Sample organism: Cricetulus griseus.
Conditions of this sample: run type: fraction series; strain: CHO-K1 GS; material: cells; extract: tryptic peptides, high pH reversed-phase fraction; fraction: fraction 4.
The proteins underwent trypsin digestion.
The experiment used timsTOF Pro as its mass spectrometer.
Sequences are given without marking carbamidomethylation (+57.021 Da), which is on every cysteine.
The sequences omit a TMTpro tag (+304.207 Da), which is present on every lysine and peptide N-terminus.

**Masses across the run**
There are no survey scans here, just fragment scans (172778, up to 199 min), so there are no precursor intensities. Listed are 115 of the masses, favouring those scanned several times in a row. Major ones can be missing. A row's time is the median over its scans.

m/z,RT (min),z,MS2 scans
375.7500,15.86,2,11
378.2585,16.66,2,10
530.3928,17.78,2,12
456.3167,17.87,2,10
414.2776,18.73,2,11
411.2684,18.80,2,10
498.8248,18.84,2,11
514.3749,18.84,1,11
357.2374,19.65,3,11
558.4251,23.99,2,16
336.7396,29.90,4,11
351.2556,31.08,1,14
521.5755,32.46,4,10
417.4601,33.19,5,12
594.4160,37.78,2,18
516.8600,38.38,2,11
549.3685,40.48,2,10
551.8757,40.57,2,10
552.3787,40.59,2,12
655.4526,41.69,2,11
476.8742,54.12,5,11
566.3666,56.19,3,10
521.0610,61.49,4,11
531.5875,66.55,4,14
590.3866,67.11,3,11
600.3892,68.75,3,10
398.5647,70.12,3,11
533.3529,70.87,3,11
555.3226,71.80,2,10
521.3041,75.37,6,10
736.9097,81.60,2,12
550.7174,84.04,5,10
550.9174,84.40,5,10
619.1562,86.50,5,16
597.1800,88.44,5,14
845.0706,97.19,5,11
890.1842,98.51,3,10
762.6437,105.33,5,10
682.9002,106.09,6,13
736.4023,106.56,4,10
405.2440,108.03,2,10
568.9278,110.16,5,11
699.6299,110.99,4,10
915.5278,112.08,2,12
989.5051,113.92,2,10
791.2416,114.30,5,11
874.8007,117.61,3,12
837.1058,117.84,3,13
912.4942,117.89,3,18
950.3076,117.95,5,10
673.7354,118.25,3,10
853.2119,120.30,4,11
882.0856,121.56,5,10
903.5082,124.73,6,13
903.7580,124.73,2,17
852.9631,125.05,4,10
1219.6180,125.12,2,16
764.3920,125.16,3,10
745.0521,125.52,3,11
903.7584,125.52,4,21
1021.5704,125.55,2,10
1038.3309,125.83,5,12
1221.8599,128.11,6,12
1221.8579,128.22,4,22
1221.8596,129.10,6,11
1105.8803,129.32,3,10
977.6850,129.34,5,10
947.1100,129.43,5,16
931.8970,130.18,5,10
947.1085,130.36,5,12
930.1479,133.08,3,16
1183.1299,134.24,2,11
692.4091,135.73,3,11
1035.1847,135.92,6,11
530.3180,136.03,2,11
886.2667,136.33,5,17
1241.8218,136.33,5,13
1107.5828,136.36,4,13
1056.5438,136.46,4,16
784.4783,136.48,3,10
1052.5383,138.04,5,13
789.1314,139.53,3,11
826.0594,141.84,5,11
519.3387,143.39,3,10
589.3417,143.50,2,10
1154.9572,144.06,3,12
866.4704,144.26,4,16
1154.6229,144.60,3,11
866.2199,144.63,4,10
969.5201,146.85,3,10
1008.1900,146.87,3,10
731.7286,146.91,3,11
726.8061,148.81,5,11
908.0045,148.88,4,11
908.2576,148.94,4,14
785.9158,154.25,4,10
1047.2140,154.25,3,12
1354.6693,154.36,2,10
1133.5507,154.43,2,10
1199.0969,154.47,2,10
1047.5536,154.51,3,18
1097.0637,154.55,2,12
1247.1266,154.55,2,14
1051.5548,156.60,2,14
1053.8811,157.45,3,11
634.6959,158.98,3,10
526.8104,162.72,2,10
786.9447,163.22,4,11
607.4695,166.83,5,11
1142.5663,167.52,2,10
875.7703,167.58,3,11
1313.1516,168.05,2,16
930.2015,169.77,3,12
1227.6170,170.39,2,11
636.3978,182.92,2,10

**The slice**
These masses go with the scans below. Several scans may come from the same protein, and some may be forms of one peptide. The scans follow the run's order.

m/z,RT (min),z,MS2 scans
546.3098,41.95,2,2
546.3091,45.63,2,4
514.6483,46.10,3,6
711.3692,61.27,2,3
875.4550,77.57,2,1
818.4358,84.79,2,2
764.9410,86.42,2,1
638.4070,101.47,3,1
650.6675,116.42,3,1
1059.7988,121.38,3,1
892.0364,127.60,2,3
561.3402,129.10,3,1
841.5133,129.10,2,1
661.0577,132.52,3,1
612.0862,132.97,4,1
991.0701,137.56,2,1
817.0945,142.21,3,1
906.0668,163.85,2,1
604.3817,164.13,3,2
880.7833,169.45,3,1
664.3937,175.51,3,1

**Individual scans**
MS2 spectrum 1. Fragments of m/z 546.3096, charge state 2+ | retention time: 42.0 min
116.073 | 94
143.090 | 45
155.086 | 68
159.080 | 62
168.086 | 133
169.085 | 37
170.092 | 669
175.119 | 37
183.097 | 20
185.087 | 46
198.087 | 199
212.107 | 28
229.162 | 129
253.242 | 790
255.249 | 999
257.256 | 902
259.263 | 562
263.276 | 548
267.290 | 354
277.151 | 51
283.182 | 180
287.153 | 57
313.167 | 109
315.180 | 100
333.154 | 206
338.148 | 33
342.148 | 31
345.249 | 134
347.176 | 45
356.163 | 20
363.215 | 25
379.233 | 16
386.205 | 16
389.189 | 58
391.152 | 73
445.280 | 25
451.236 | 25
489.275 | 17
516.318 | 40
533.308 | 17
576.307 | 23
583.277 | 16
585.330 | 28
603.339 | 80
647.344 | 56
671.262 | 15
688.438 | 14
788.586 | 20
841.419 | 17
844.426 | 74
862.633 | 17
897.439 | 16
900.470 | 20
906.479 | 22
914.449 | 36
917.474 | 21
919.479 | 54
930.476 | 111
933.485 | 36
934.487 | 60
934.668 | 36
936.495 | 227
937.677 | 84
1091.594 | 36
Leading candidate: S(-h2o)AASLNSR (prob. 40%)
Protein: Serine protease 1 (PRSS1, P00760, Bos taurus), a common contaminant, if the peptide is right
Assigned peaks: 175.119 y1 | 489.275 y4 | 576.307 y5 | 585.330 b4-H2O | 603.339 b4 | 647.344 y6 | 900.470 b7-NH3

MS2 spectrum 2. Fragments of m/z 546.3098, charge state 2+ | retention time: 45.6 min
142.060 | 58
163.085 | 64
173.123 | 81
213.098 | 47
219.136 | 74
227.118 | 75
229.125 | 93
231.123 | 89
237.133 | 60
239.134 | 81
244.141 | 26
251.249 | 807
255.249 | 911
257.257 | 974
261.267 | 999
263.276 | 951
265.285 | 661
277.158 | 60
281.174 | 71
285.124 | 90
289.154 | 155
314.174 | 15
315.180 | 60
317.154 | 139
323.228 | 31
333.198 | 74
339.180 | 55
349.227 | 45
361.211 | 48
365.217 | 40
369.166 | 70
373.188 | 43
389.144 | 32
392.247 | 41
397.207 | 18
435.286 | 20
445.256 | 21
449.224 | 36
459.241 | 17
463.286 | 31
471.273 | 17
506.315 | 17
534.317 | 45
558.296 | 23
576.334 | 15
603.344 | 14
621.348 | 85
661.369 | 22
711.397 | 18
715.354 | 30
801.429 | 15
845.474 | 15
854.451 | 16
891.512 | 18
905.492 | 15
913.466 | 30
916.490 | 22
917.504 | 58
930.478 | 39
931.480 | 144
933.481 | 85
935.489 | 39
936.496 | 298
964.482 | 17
Leading candidate: SAASLNS(-h2o)R (prob. 40%)
Protein: Serine protease 1 (PRSS1, P00760, Bos taurus), a common contaminant, if the peptide is right
Assigned peaks: 227.118 y2-NH3 | 244.141 y2 | 392.247 b1 | 435.286 a2 | 463.286 b2 | 471.273 y4 | 534.317 b3 | 558.296 y5 | 603.344 b4-H2O | 621.348 b4 | 917.504 b7

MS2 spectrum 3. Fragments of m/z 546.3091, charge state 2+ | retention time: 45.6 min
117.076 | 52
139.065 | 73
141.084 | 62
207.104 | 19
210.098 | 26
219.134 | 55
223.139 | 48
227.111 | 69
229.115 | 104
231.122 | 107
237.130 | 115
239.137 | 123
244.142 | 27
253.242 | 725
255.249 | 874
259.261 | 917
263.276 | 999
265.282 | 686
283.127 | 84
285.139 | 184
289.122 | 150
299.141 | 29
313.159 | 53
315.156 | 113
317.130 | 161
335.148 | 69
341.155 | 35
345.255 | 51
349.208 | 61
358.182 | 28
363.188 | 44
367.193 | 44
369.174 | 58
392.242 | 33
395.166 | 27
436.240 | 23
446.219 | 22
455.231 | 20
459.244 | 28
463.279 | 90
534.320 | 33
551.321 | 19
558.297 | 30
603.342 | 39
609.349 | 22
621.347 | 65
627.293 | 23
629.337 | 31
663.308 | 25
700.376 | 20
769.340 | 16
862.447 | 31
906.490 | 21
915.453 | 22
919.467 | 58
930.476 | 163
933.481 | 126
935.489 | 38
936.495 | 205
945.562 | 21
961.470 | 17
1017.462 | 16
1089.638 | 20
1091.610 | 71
Leading candidate: SAASLNS(-h2o)R (prob. 40%)
Protein: Serine protease 1 (PRSS1, P00760, Bos taurus), a common contaminant, if the peptide is right
Assigned peaks: 227.111 y2-NH3 | 244.142 y2 | 341.155 y3-NH3 | 358.182 y3 | 392.242 b1 | 463.279 b2 | 534.320 b3 | 558.297 y5 | 603.342 b4-H2O | 621.347 b4 | 629.337 y6 | 700.376 y7 | 1091.610 parent

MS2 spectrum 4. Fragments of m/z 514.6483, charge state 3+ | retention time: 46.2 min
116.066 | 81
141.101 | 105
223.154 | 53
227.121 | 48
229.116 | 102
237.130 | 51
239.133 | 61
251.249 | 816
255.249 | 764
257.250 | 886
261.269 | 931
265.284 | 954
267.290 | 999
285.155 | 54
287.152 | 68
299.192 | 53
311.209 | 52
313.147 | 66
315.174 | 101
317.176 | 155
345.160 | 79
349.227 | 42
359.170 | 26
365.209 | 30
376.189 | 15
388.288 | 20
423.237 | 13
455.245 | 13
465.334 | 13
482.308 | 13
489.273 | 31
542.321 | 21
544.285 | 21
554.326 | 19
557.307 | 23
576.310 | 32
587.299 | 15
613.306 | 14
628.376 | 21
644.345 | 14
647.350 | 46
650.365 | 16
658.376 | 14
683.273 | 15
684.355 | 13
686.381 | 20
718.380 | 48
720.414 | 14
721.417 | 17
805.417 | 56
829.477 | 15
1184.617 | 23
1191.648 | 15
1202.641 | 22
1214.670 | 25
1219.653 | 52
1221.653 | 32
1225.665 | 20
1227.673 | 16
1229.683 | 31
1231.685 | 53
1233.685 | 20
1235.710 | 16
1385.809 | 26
Leading candidate: KSAASLNSR (prob. 90%)
Protein: Serine protease 1 (PRSS1, P00760, Bos taurus), a common contaminant
Assigned peaks: 315.174 y6-H2O²⁺ | 359.170 y3-NH3 | 376.189 y3 | 489.273 y4 | 576.310 y5 | 647.350 y6 | 718.380 y7 | 805.417 y8

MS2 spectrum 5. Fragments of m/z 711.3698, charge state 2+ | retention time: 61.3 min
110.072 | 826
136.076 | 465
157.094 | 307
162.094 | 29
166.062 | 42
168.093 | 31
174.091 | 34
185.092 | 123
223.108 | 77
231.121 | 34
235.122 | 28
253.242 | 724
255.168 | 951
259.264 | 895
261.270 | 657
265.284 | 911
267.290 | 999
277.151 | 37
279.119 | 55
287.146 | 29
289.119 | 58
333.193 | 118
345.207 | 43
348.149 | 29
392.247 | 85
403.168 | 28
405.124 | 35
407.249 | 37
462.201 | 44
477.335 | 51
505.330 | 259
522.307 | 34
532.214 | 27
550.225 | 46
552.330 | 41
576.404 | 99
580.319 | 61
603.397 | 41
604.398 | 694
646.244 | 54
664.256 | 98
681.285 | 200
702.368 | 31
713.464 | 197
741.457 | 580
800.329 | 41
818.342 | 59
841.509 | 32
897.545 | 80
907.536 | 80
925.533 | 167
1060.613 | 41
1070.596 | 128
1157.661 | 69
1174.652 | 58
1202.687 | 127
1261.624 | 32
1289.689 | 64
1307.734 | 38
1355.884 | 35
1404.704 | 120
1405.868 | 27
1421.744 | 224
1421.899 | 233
Leading candidate: SIVHPSYNSN (prob. 99%)
Protein: Serine protease 1 (PRSS1, P00760, Bos taurus), a common contaminant
Assigned peaks: 110.072 immonium H | 136.076 immonium Y | 392.247 b1 | 462.201 internal PSYN | 477.335 a2 | 505.330 b2 | 576.404 a3 | 604.398 b3 | 664.256 y6-NH3 | 681.285 y6 | 702.368 parent-H2O²⁺ | 713.464 a4 | 741.457 b4 | 800.329 y7-H2O | 818.342 y7 | 897.545 a6 | 907.536 b6-H2O | 925.533 b6 | 1070.596 b7-H2O | 1289.689 b9

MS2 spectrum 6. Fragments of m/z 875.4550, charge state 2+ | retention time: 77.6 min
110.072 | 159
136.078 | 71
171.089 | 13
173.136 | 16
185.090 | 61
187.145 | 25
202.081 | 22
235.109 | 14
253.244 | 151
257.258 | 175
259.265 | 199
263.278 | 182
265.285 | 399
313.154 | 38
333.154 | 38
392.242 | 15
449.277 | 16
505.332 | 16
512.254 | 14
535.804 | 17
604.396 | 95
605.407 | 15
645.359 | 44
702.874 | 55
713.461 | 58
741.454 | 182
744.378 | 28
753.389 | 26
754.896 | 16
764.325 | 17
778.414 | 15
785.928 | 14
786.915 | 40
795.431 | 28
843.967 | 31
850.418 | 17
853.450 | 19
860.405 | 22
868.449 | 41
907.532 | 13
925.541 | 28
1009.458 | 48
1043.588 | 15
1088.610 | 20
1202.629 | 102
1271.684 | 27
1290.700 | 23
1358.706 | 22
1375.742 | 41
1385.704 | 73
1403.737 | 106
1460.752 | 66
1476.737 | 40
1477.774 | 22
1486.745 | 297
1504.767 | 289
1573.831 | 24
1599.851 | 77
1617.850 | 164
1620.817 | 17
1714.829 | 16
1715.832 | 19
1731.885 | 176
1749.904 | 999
Against scan 5, the neutral mass is about 328.17 Da heavier. The peaks in common include that scan's b1, b2, b3, b4 and b6. Shifted by that mass: that scan's b9 to 1617.850 (b12 here), y6 to 1009.458 (y9 here).
Leading candidate: SIVHPSYNSNTLN (prob. 99%)
Protein: Serine protease 1 (PRSS1, P00760, Bos taurus), a common contaminant
Assigned peaks: 110.072 immonium H | 136.078 immonium Y | 392.242 b1 | 505.332 b2 | 535.804 b7-H2O²⁺ | 604.396 b3 | 713.461 a4 | 741.454 b4 | 744.378 b11-NH3²⁺ | 907.532 b6-H2O | 925.541 b6 | 1009.458 y9 | 1088.610 b7 | 1202.629 b8 | 1271.684 b9-H2O | 1385.704 b10-H2O | 1403.737 b10 | 1486.745 b11-H2O | 1504.767 b11 | 1599.851 b12-H2O | 1617.850 b12 | 1749.904 parent

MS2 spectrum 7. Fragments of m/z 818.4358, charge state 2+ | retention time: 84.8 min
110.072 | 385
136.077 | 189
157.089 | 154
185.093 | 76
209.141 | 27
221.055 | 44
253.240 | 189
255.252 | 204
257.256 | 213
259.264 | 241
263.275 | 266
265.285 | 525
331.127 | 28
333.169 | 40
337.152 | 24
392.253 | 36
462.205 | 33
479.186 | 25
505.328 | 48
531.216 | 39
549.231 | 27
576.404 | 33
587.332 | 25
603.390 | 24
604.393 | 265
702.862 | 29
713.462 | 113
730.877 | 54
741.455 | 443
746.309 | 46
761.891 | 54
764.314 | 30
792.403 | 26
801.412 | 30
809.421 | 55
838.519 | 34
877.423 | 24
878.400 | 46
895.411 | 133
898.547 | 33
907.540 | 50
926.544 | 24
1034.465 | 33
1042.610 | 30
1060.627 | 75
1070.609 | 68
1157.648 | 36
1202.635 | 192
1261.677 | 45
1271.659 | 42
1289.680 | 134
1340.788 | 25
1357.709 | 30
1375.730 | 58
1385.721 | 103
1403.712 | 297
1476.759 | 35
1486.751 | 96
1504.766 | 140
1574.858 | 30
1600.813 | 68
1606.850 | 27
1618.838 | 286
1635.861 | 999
Relative to scan 6, the neutral mass is about 114.04 Da lighter. The peaks in common include scan 6's b2, b3, b4, b8, b10 and b11. Moved by the same mass: scan 6's y9 to 895.411 (y8 here).
Leading candidate: SIVHPSYNSNTL (prob. 99%)
Protein: Serine protease 1 (PRSS1, P00760, Bos taurus), a common contaminant
Assigned peaks: 110.072 immonium H | 136.077 immonium Y | 392.253 b1 | 479.186 internal YNSN | 505.328 b2 | 549.231 internal PSYNS | 576.404 a3 | 604.393 b3 | 713.462 a4 | 741.455 b4 | 809.421 parent-H2O²⁺ | 838.519 b5 | 878.400 y8-NH3 | 895.411 y8 | 907.540 b6-H2O | 1070.609 b7-H2O | 1202.635 b8 | 1261.677 a9 | 1271.659 b9-H2O | 1289.680 b9 | 1375.730 a10 | 1385.721 b10-H2O | 1403.712 b10 | 1486.751 b11-H2O | 1504.766 b11 | 1635.861 parent

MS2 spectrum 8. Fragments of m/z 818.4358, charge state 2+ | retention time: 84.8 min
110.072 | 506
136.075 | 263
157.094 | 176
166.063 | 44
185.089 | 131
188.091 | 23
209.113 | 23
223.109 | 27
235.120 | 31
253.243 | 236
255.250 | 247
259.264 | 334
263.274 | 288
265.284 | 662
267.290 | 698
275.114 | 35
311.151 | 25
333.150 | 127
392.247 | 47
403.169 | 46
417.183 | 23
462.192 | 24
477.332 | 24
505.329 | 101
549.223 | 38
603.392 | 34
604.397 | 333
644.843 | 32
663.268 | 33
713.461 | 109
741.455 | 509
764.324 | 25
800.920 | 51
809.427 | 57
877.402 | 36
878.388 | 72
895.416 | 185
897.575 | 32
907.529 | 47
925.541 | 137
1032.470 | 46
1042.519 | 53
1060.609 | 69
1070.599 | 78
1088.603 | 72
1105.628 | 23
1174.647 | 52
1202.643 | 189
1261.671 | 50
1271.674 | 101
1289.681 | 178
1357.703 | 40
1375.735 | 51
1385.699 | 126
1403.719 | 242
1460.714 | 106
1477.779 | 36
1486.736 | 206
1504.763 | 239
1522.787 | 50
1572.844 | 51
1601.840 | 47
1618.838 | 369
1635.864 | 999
Same precursor as scan 7 and at about the same time. Recurring here: that scan's b2, b3, b4, b8, b9, b10, b11 and y8.
Leading candidate: SIVHPSYNSNTL (prob. 99%)
Protein: Serine protease 1 (PRSS1, P00760, Bos taurus), a common contaminant
Assigned peaks: 110.072 immonium H | 136.075 immonium Y | 235.120 internal HP | 392.247 b1 | 477.332 a2 | 505.329 b2 | 604.397 b3 | 663.268 internal PSYNSN | 713.461 a4 | 741.455 b4 | 809.427 parent-H2O²⁺ | 877.402 y8-H2O | 878.388 y8-NH3 | 895.416 y8 | 907.529 b6-H2O | 925.541 b6 | 1032.470 y9 | 1060.609 a7 | 1070.599 b7-H2O | 1088.603 b7 | 1174.647 a8 | 1202.643 b8 | 1271.674 b9-H2O | 1289.681 b9 | 1385.699 b10-H2O | 1403.719 b10 | 1504.763 b11 | 1635.864 parent

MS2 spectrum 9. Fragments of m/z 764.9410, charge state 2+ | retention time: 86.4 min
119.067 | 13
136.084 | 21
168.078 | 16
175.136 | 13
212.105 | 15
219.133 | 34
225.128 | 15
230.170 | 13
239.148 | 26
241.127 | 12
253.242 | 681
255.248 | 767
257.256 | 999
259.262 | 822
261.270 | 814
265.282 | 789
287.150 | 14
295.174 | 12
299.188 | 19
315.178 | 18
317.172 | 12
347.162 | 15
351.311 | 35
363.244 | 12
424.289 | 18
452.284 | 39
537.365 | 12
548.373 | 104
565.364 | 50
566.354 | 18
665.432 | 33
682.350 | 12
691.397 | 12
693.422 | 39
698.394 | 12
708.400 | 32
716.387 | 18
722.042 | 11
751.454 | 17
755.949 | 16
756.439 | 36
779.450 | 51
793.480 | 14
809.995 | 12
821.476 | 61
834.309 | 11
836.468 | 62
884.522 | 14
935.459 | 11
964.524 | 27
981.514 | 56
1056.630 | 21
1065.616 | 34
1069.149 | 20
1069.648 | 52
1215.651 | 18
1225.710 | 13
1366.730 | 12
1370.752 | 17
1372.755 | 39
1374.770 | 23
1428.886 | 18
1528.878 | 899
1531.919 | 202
Leading candidate: FIQGACPK (prob. 90%)
Protein: DNA mismatch repair protein (Msh6, A0A9J7JJD7)
Assigned peaks: 424.289 a1 | 452.284 b1 | 537.365 a2 | 548.373 y2 | 565.364 b2 | 665.432 a3 | 693.422 b3 | 708.400 y3 | 755.949 parent-H2O²⁺ | 756.439 parent-NH3²⁺ | 779.450 y4 | 821.476 b5 | 836.468 y5 | 964.524 y6 | 981.514 b6 | 1528.878 parent

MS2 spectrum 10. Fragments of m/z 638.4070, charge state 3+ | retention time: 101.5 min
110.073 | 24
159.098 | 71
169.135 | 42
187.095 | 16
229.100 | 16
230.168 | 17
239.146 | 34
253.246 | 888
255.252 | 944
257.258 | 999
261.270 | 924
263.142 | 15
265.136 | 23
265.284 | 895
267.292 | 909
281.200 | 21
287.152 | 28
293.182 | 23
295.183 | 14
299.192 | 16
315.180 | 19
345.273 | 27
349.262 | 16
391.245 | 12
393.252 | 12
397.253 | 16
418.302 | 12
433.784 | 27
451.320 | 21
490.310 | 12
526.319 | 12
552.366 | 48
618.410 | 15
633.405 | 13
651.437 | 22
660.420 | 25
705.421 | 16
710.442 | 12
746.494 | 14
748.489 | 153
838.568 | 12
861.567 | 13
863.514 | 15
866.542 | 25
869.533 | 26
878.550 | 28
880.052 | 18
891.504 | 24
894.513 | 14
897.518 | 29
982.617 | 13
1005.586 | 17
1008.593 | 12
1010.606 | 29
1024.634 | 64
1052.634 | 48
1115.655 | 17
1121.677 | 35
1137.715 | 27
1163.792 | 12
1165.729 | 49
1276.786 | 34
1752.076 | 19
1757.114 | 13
Leading candidate: KEWIPVTK (prob. 90%)
Protein: Small ribosomal subunit protein uS5 (Rps2, G3HBP8)
Assigned peaks: 433.784 b2²⁺ | 451.320 y1 | 552.366 y2 | 651.437 y3 | 748.489 y4 | 838.568 a2 | 861.567 y5 | 1024.634 a3 | 1052.634 b3 | 1165.729 b4

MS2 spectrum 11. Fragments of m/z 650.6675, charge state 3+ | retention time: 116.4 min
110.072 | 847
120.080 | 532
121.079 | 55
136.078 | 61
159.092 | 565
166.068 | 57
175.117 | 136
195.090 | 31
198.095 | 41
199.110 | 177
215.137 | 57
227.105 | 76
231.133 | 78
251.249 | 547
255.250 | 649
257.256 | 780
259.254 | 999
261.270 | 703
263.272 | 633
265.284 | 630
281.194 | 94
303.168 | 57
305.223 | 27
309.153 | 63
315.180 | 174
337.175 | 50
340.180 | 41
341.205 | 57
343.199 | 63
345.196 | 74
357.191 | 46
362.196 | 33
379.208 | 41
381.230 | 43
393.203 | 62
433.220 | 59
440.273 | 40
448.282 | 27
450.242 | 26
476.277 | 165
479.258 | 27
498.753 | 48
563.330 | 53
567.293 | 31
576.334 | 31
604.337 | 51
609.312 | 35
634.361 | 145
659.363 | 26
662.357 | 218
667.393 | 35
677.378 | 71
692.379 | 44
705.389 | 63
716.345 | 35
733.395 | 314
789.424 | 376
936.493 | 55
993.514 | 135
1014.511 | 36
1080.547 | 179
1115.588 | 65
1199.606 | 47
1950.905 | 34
Leading candidate: GNWAHSGFPEIAFGR (prob. 99%)
Protein: DNA mismatch repair protein (Msh6, A0A9J7JJD7)
Assigned peaks: 110.072 immonium H | 120.080 immonium F | 159.092 immonium W | 175.117 y1 | 379.208 y3 | 433.220 y4-NH3 | 448.282 a2 | 450.242 y4 | 476.277 b2 | 498.753 b7-H2O²⁺ | 563.330 y5 | 609.312 y11²⁺ | 634.361 a3 | 662.357 b3 | 733.395 b4 | 789.424 y7 | 936.493 y8 | 993.514 y9 | 1014.511 b7 | 1080.547 y10

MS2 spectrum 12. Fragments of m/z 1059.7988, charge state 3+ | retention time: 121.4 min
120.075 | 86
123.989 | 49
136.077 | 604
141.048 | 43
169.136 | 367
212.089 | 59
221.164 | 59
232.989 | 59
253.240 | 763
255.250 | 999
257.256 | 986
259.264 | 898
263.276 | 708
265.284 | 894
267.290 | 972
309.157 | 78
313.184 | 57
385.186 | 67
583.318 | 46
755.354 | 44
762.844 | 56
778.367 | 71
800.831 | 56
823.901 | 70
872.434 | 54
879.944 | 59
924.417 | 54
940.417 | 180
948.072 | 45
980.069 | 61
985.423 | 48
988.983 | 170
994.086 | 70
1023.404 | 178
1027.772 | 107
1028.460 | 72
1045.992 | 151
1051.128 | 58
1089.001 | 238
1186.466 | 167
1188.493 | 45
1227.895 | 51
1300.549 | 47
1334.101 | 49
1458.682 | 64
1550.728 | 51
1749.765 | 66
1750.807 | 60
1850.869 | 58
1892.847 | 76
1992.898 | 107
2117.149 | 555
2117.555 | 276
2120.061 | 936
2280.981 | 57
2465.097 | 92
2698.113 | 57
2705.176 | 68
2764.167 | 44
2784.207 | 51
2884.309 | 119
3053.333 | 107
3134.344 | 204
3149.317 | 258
Leading candidate: unidentified

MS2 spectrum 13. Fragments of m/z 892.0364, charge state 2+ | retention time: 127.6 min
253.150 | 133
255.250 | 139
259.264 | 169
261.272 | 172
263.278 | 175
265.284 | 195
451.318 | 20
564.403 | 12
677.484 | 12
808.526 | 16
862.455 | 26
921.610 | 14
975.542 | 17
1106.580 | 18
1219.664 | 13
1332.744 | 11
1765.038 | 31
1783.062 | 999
Leading candidate: TLNNDIMLIK (prob. 90%)
Protein: Serine protease 1 (PRSS1, P00760, Bos taurus), a common contaminant
Assigned peaks: 451.318 y1 | 564.403 y2 | 677.484 y3 | 808.526 y4 | 862.455 b5 | 921.610 y5 | 975.542 b6 | 1106.580 b7 | 1219.664 b8 | 1332.744 b9 | 1783.062 parent

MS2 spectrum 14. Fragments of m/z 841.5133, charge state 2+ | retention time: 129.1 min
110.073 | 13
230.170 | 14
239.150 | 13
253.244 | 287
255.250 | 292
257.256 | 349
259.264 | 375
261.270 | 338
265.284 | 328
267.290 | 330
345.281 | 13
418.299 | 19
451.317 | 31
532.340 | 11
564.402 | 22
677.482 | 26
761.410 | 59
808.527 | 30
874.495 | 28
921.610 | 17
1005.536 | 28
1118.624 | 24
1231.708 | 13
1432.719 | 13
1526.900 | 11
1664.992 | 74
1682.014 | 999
Against scan 13, the neutral mass is about 101.05 Da lighter. Recurring here: scan 13's y1, y2, y3, y4 and y5. Moved by the same mass: scan 13's b5 to 761.410 (b4 here), b6 to 874.495 (b5 here), b7 to 1005.536 (b6 here), b8 to 1118.624 (b7 here), b9 to 1231.708 (b8 here).
Leading candidate: LNNDIMLIK (prob. 90%)
Protein: Serine protease 1 (PRSS1, P00760, Bos taurus), a common contaminant
Assigned peaks: 418.299 b1 | 451.317 y1 | 532.340 b2 | 564.402 y2 | 677.482 y3 | 761.410 b4 | 808.527 y4 | 874.495 b5 | 921.610 y5 | 1005.536 b6 | 1118.624 b7 | 1231.708 b8 | 1682.014 parent

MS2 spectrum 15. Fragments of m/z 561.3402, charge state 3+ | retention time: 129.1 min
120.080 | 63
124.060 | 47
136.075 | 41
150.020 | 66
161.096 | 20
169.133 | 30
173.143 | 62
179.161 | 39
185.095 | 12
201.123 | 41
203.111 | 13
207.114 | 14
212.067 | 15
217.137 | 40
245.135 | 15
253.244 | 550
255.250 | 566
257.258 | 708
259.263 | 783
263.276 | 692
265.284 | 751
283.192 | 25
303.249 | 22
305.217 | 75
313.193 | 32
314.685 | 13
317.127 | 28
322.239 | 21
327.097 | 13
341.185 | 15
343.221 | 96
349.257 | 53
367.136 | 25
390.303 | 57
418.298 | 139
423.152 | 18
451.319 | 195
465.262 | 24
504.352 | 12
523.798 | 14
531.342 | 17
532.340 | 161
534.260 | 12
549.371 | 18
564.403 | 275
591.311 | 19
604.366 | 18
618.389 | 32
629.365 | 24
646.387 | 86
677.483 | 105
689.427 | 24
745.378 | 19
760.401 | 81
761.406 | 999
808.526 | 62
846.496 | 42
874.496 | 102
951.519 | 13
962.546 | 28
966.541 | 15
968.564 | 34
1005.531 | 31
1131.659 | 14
The same neutral mass as scan 14, at another charge and at about the same time. Shared peaks include that scan's b2, b4, b5, b6, y1, y2, y3 and y4.
Leading candidate: LNNDIMLIK (prob. 99%)
Protein: Serine protease 1 (PRSS1, P00760, Bos taurus), a common contaminant
Assigned peaks: 390.303 a1 | 418.298 b1 | 451.319 y1 | 504.352 a2 | 532.340 b2 | 564.403 y2 | 618.389 a3 | 646.387 b3 | 677.483 y3 | 761.406 b4 | 808.526 y4 | 846.496 a5 | 874.496 b5 | 1005.531 b6

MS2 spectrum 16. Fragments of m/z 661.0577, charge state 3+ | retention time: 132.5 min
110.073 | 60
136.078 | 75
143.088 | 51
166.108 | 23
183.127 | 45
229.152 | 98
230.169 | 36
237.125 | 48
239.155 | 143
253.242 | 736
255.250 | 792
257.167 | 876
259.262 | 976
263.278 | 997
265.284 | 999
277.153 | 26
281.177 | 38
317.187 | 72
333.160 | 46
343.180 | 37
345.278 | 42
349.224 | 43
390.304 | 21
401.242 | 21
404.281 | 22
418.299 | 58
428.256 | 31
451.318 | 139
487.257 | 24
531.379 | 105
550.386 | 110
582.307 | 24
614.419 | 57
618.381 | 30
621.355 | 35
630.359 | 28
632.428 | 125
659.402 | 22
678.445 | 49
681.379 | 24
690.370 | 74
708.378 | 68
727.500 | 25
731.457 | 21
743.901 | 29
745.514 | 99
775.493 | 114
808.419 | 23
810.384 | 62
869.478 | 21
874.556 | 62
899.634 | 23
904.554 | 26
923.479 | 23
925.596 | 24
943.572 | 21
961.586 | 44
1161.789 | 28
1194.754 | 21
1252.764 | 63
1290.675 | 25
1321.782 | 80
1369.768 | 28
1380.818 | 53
Leading candidate: ILTLESMNPQVK (prob. 90%)
Protein: alanine transaminase (Gpt2, A0A061IBG9)
Assigned peaks: 390.304 a1 | 418.299 b1 | 451.318 y1 | 531.379 b2 | 550.386 y2 | 614.419 b3-H2O | 632.428 b3 | 678.445 y3 | 727.500 b4-H2O | 745.514 b4 | 775.493 y4 | 874.556 b5 | 943.572 b6-H2O | 961.586 b6

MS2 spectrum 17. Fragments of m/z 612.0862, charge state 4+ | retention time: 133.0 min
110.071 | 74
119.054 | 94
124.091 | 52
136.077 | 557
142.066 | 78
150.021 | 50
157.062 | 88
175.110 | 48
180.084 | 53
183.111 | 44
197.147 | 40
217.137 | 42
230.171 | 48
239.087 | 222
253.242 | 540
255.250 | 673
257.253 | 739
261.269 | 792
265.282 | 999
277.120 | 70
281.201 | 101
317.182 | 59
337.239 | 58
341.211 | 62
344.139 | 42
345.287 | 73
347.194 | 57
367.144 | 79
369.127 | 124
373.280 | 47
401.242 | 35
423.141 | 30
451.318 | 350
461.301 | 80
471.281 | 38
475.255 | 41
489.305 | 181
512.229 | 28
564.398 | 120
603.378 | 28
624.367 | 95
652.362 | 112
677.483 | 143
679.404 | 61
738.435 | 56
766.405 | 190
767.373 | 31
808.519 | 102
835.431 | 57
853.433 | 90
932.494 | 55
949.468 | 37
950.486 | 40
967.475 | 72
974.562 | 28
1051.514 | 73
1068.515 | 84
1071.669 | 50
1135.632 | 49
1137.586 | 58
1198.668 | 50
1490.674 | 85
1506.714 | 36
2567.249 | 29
Relative to scan 13, the neutral mass is about 662.26 Da heavier. The peaks in common include that scan's y1, y2, y3 and y4.
Leading candidate: PSYNSNTLNNDIMLIK (prob. 99%)
Protein: Serine protease 1 (PRSS1, P00760, Bos taurus), a common contaminant
Assigned peaks: 136.077 immonium Y | 451.318 y1 | 461.301 y5²⁺ | 471.281 b2-H2O | 489.305 b2 | 564.398 y2 | 624.367 a3 | 652.362 b3 | 677.483 y3 | 766.405 b4 | 808.519 y4 | 835.431 b5-H2O | 853.433 b5 | 949.468 b6-H2O | 967.475 b6 | 1051.514 b7-NH3 | 1068.515 b7 | 1506.714 b11-H2O

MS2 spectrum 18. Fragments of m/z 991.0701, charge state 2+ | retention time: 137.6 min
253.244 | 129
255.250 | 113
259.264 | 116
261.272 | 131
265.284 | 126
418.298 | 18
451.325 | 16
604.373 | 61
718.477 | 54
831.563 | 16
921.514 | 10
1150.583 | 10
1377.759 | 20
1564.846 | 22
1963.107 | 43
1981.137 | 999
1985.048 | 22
Leading candidate: IWPGYNDLPAVK (prob. 90%)
Protein: Cyclin-dependent kinase 11B (LOC118237656, A0A9J7F985)
Assigned peaks: 418.298 b1 | 604.373 b2 | 718.477 y4 | 831.563 y5 | 921.514 b5 | 1150.583 b7 | 1377.759 y10 | 1981.137 parent

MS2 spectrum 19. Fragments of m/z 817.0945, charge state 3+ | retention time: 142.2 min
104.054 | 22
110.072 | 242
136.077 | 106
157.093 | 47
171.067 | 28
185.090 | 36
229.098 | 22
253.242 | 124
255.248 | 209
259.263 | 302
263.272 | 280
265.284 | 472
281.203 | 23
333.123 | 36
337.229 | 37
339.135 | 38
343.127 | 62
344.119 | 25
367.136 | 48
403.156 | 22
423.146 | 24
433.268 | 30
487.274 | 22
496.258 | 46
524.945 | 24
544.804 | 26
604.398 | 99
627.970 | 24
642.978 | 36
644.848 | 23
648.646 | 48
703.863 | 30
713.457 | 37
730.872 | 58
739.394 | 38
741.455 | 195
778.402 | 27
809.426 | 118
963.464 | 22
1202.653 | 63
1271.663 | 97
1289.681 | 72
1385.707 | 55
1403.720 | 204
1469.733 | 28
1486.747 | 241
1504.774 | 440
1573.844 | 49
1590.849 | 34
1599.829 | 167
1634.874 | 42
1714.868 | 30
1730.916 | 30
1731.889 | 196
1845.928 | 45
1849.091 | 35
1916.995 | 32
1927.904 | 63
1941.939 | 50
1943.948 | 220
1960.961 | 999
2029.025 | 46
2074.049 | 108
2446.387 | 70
Relative to scan 6, the neutral mass is about 699.37 Da heavier. Shared peaks include scan 6's b3, b4, b8, b10 and b11.
Leading candidate: SIVHPSYNSNTLNNDIMLI (prob. 99%)
Protein: Serine protease 1 (PRSS1, P00760, Bos taurus), a common contaminant
Assigned peaks: 104.054 immonium M | 110.072 immonium H | 136.077 immonium Y | 185.090 internal PS | 344.119 internal NND | 544.804 b7²⁺ | 604.398 b3 | 713.457 a4 | 741.455 b4 | 809.426 b12²⁺ | 1202.653 b8 | 1271.663 b9-H2O | 1289.681 b9 | 1385.707 b10-H2O | 1403.720 b10 | 1486.747 b11-H2O | 1504.774 b11 | 1599.829 b12-H2O | 1714.868 b13-NH3 | 1731.889 b13 | 1845.928 b14 | 1927.904 y17-NH3 | 1943.948 b15-NH3 | 1960.961 b15 | 2074.049 b16

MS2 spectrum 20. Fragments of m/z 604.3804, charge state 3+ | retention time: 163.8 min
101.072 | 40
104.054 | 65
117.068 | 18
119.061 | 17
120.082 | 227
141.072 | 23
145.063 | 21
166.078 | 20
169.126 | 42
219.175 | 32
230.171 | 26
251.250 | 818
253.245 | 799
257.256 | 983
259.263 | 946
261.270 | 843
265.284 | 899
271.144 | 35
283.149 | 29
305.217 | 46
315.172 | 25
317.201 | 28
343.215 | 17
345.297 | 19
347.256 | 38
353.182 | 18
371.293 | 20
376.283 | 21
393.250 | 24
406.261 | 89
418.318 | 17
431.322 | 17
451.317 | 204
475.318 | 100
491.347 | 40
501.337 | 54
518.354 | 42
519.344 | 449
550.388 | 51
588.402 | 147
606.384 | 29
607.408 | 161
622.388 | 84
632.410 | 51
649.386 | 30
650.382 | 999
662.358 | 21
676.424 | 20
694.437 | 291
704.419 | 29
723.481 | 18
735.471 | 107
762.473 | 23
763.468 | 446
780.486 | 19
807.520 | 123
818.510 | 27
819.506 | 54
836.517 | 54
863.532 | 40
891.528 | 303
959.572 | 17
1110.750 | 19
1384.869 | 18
Leading candidate: TLMIQLLSGVK (prob. 99%)
Protein: Cyclin-dependent kinase 11B (LOC118237656, A0A9J7F985)
Assigned peaks: 101.072 immonium Q | 104.054 immonium M | 406.261 b1 | 451.317 y1 | 491.347 a2 | 501.337 b2-H2O | 519.344 b2 | 550.388 y2 | 607.408 y3 | 622.388 a3 | 650.382 b3 | 676.424 y4-H2O | 694.437 y4 | 735.471 a4 | 763.468 b4 | 807.520 y5 | 863.532 a5 | 891.528 b5

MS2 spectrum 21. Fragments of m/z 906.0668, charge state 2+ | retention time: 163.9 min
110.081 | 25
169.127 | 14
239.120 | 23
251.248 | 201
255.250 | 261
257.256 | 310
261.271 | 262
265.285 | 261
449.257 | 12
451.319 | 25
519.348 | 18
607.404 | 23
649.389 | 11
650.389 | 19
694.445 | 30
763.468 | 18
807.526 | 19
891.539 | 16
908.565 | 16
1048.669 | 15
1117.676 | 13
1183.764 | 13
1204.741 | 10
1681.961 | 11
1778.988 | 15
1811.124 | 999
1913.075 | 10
Same neutral mass as scan 20, at another charge and at about the same time. Recurring here: scan 20's b2, b3, b4, b5, y1, y3, y4 and y5.
Leading candidate: TLMIQLLSGVK (prob. 90%)
Protein: Cyclin-dependent kinase 11B (LOC118237656, A0A9J7F985)
Assigned peaks: 451.319 y1 | 519.348 b2 | 607.404 y3 | 650.389 b3 | 694.445 y4 | 763.468 b4 | 807.526 y5 | 891.539 b5 | 1048.669 y7 | 1117.676 b7 | 1204.741 b8 | 1811.124 parent

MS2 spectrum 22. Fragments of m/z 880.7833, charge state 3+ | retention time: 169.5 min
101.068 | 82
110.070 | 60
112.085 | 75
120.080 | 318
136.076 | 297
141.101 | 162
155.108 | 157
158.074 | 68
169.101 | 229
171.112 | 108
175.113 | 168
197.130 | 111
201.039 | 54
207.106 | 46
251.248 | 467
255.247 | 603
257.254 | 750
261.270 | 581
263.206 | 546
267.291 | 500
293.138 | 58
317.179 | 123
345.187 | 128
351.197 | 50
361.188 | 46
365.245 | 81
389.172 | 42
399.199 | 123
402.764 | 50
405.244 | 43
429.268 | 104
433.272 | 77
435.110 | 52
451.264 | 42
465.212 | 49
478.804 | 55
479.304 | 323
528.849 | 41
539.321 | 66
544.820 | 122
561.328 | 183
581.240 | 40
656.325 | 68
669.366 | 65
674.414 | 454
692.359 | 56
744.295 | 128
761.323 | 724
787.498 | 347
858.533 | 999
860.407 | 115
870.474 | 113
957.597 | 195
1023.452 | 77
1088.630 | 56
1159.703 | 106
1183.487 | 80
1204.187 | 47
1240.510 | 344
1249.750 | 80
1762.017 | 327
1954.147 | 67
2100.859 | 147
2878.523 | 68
Leading candidate: QAGLLAVMAQLGCYVPAEECR (prob. 99%)
Protein: DNA mismatch repair protein (Msh6, A0A9J7JJD7)
Assigned peaks: 112.085 immonium R-NH3 | 136.076 immonium Y | 433.272 b1 | 561.328 b3 | 674.414 b4 | 744.295 y6-NH3 | 761.323 y6 | 787.498 b5 | 858.533 b6 | 957.597 b7 | 1023.452 y8 | 1088.630 b8 | 1183.487 y9 | 1240.510 y10

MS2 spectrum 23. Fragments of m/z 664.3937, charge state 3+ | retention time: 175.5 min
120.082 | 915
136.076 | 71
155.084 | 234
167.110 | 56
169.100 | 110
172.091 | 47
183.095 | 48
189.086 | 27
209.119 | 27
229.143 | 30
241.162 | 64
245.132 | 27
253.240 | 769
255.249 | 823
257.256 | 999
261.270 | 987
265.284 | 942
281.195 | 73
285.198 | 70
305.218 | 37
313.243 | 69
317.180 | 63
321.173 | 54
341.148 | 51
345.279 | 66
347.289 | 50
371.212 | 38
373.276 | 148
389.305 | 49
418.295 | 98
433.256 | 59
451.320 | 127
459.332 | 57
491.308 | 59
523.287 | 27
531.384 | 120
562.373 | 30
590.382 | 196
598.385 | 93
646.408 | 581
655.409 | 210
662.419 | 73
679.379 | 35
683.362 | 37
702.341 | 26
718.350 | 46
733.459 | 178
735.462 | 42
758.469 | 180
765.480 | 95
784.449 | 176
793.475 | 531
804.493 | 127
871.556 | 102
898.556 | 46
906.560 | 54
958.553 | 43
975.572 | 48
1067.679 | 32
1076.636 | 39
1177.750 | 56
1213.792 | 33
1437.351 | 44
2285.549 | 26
Leading candidate: IIDFLSTLEGFK (prob. 99%)
Protein: DNA mismatch repair protein (Msh6, A0A9J7JJD7)
Assigned peaks: 120.082 immonium F | 418.295 b1 | 451.320 y1 | 531.384 b2 | 598.385 y2 | 646.408 b3 | 655.409 y3 | 765.480 a4 | 784.449 y4 | 793.475 b4 | 906.560 b5 | 975.572 b6-H2O | 1076.636 b7-H2O

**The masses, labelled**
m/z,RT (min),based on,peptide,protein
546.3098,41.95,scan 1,S(-h2o)AASLNSR (only a guess),"PRSS1 of Bos taurus, a contaminant, if the peptide is right"
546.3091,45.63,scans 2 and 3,SAASLNS(-h2o)R (only a guess),"PRSS1 of Bos taurus, a contaminant, if the peptide is right"
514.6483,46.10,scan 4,KSAASLNSR,"PRSS1 of Bos taurus, a contaminant"
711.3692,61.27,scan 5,SIVHPSYNSN,"PRSS1 of Bos taurus, a contaminant"
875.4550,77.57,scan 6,SIVHPSYNSNTLN,"PRSS1 of Bos taurus, a contaminant"
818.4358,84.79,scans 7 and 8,SIVHPSYNSNTL,"PRSS1 of Bos taurus, a contaminant"
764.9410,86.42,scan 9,FIQGACPK,Msh6
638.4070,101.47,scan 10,KEWIPVTK,Rps2
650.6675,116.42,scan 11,GNWAHSGFPEIAFGR,Msh6
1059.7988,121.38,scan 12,unknown,-
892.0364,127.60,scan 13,TLNNDIMLIK,"PRSS1 of Bos taurus, a contaminant"
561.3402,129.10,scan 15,LNNDIMLIK,"PRSS1 of Bos taurus, a contaminant"
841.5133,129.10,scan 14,LNNDIMLIK,"PRSS1 of Bos taurus, a contaminant"
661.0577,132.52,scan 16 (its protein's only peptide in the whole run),ILTLESMNPQVK,Gpt2 (rests on one peptide)
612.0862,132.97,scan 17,PSYNSNTLNNDIMLIK,"PRSS1 of Bos taurus, a contaminant"
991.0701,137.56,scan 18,IWPGYNDLPAVK,Cyclin-dependent kinase 11B (A0A9J7F985)
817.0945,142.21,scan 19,SIVHPSYNSNTLNNDIMLI,"PRSS1 of Bos taurus, a contaminant"
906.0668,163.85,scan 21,TLMIQLLSGVK,Cyclin-dependent kinase 11B (A0A9J7F985)
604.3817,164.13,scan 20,TLMIQLLSGVK,Cyclin-dependent kinase 11B (A0A9J7F985)
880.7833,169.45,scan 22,QAGLLAVMAQLGCYVPAEECR,Msh6
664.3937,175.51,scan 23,IIDFLSTLEGFK,Msh6

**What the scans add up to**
- Scans 4, 5, 6, 7, 8, 13, 14, 15, 17 and 19: 8 peptides of Serine protease 1 (PRSS1, P00760, Bos taurus), a common contaminant. These scans cover residues 93-112 and 114-122 of its 246 residues. Scans 1, 2 and 3 may belong here too.
- Scans 9, 11, 22 and 23: 4 peptides of DNA mismatch repair protein (Msh6, A0A9J7JJD7). These scans cover residues 452-466, 852-863, 1144-1164 and 1287-1294 of its 1358 residues.
- Scans 18, 20 and 21: 2 peptides of Cyclin-dependent kinase 11B (LOC118237656, A0A9J7F985). These scans cover residues 531-541 and 651-662 of its 785 residues.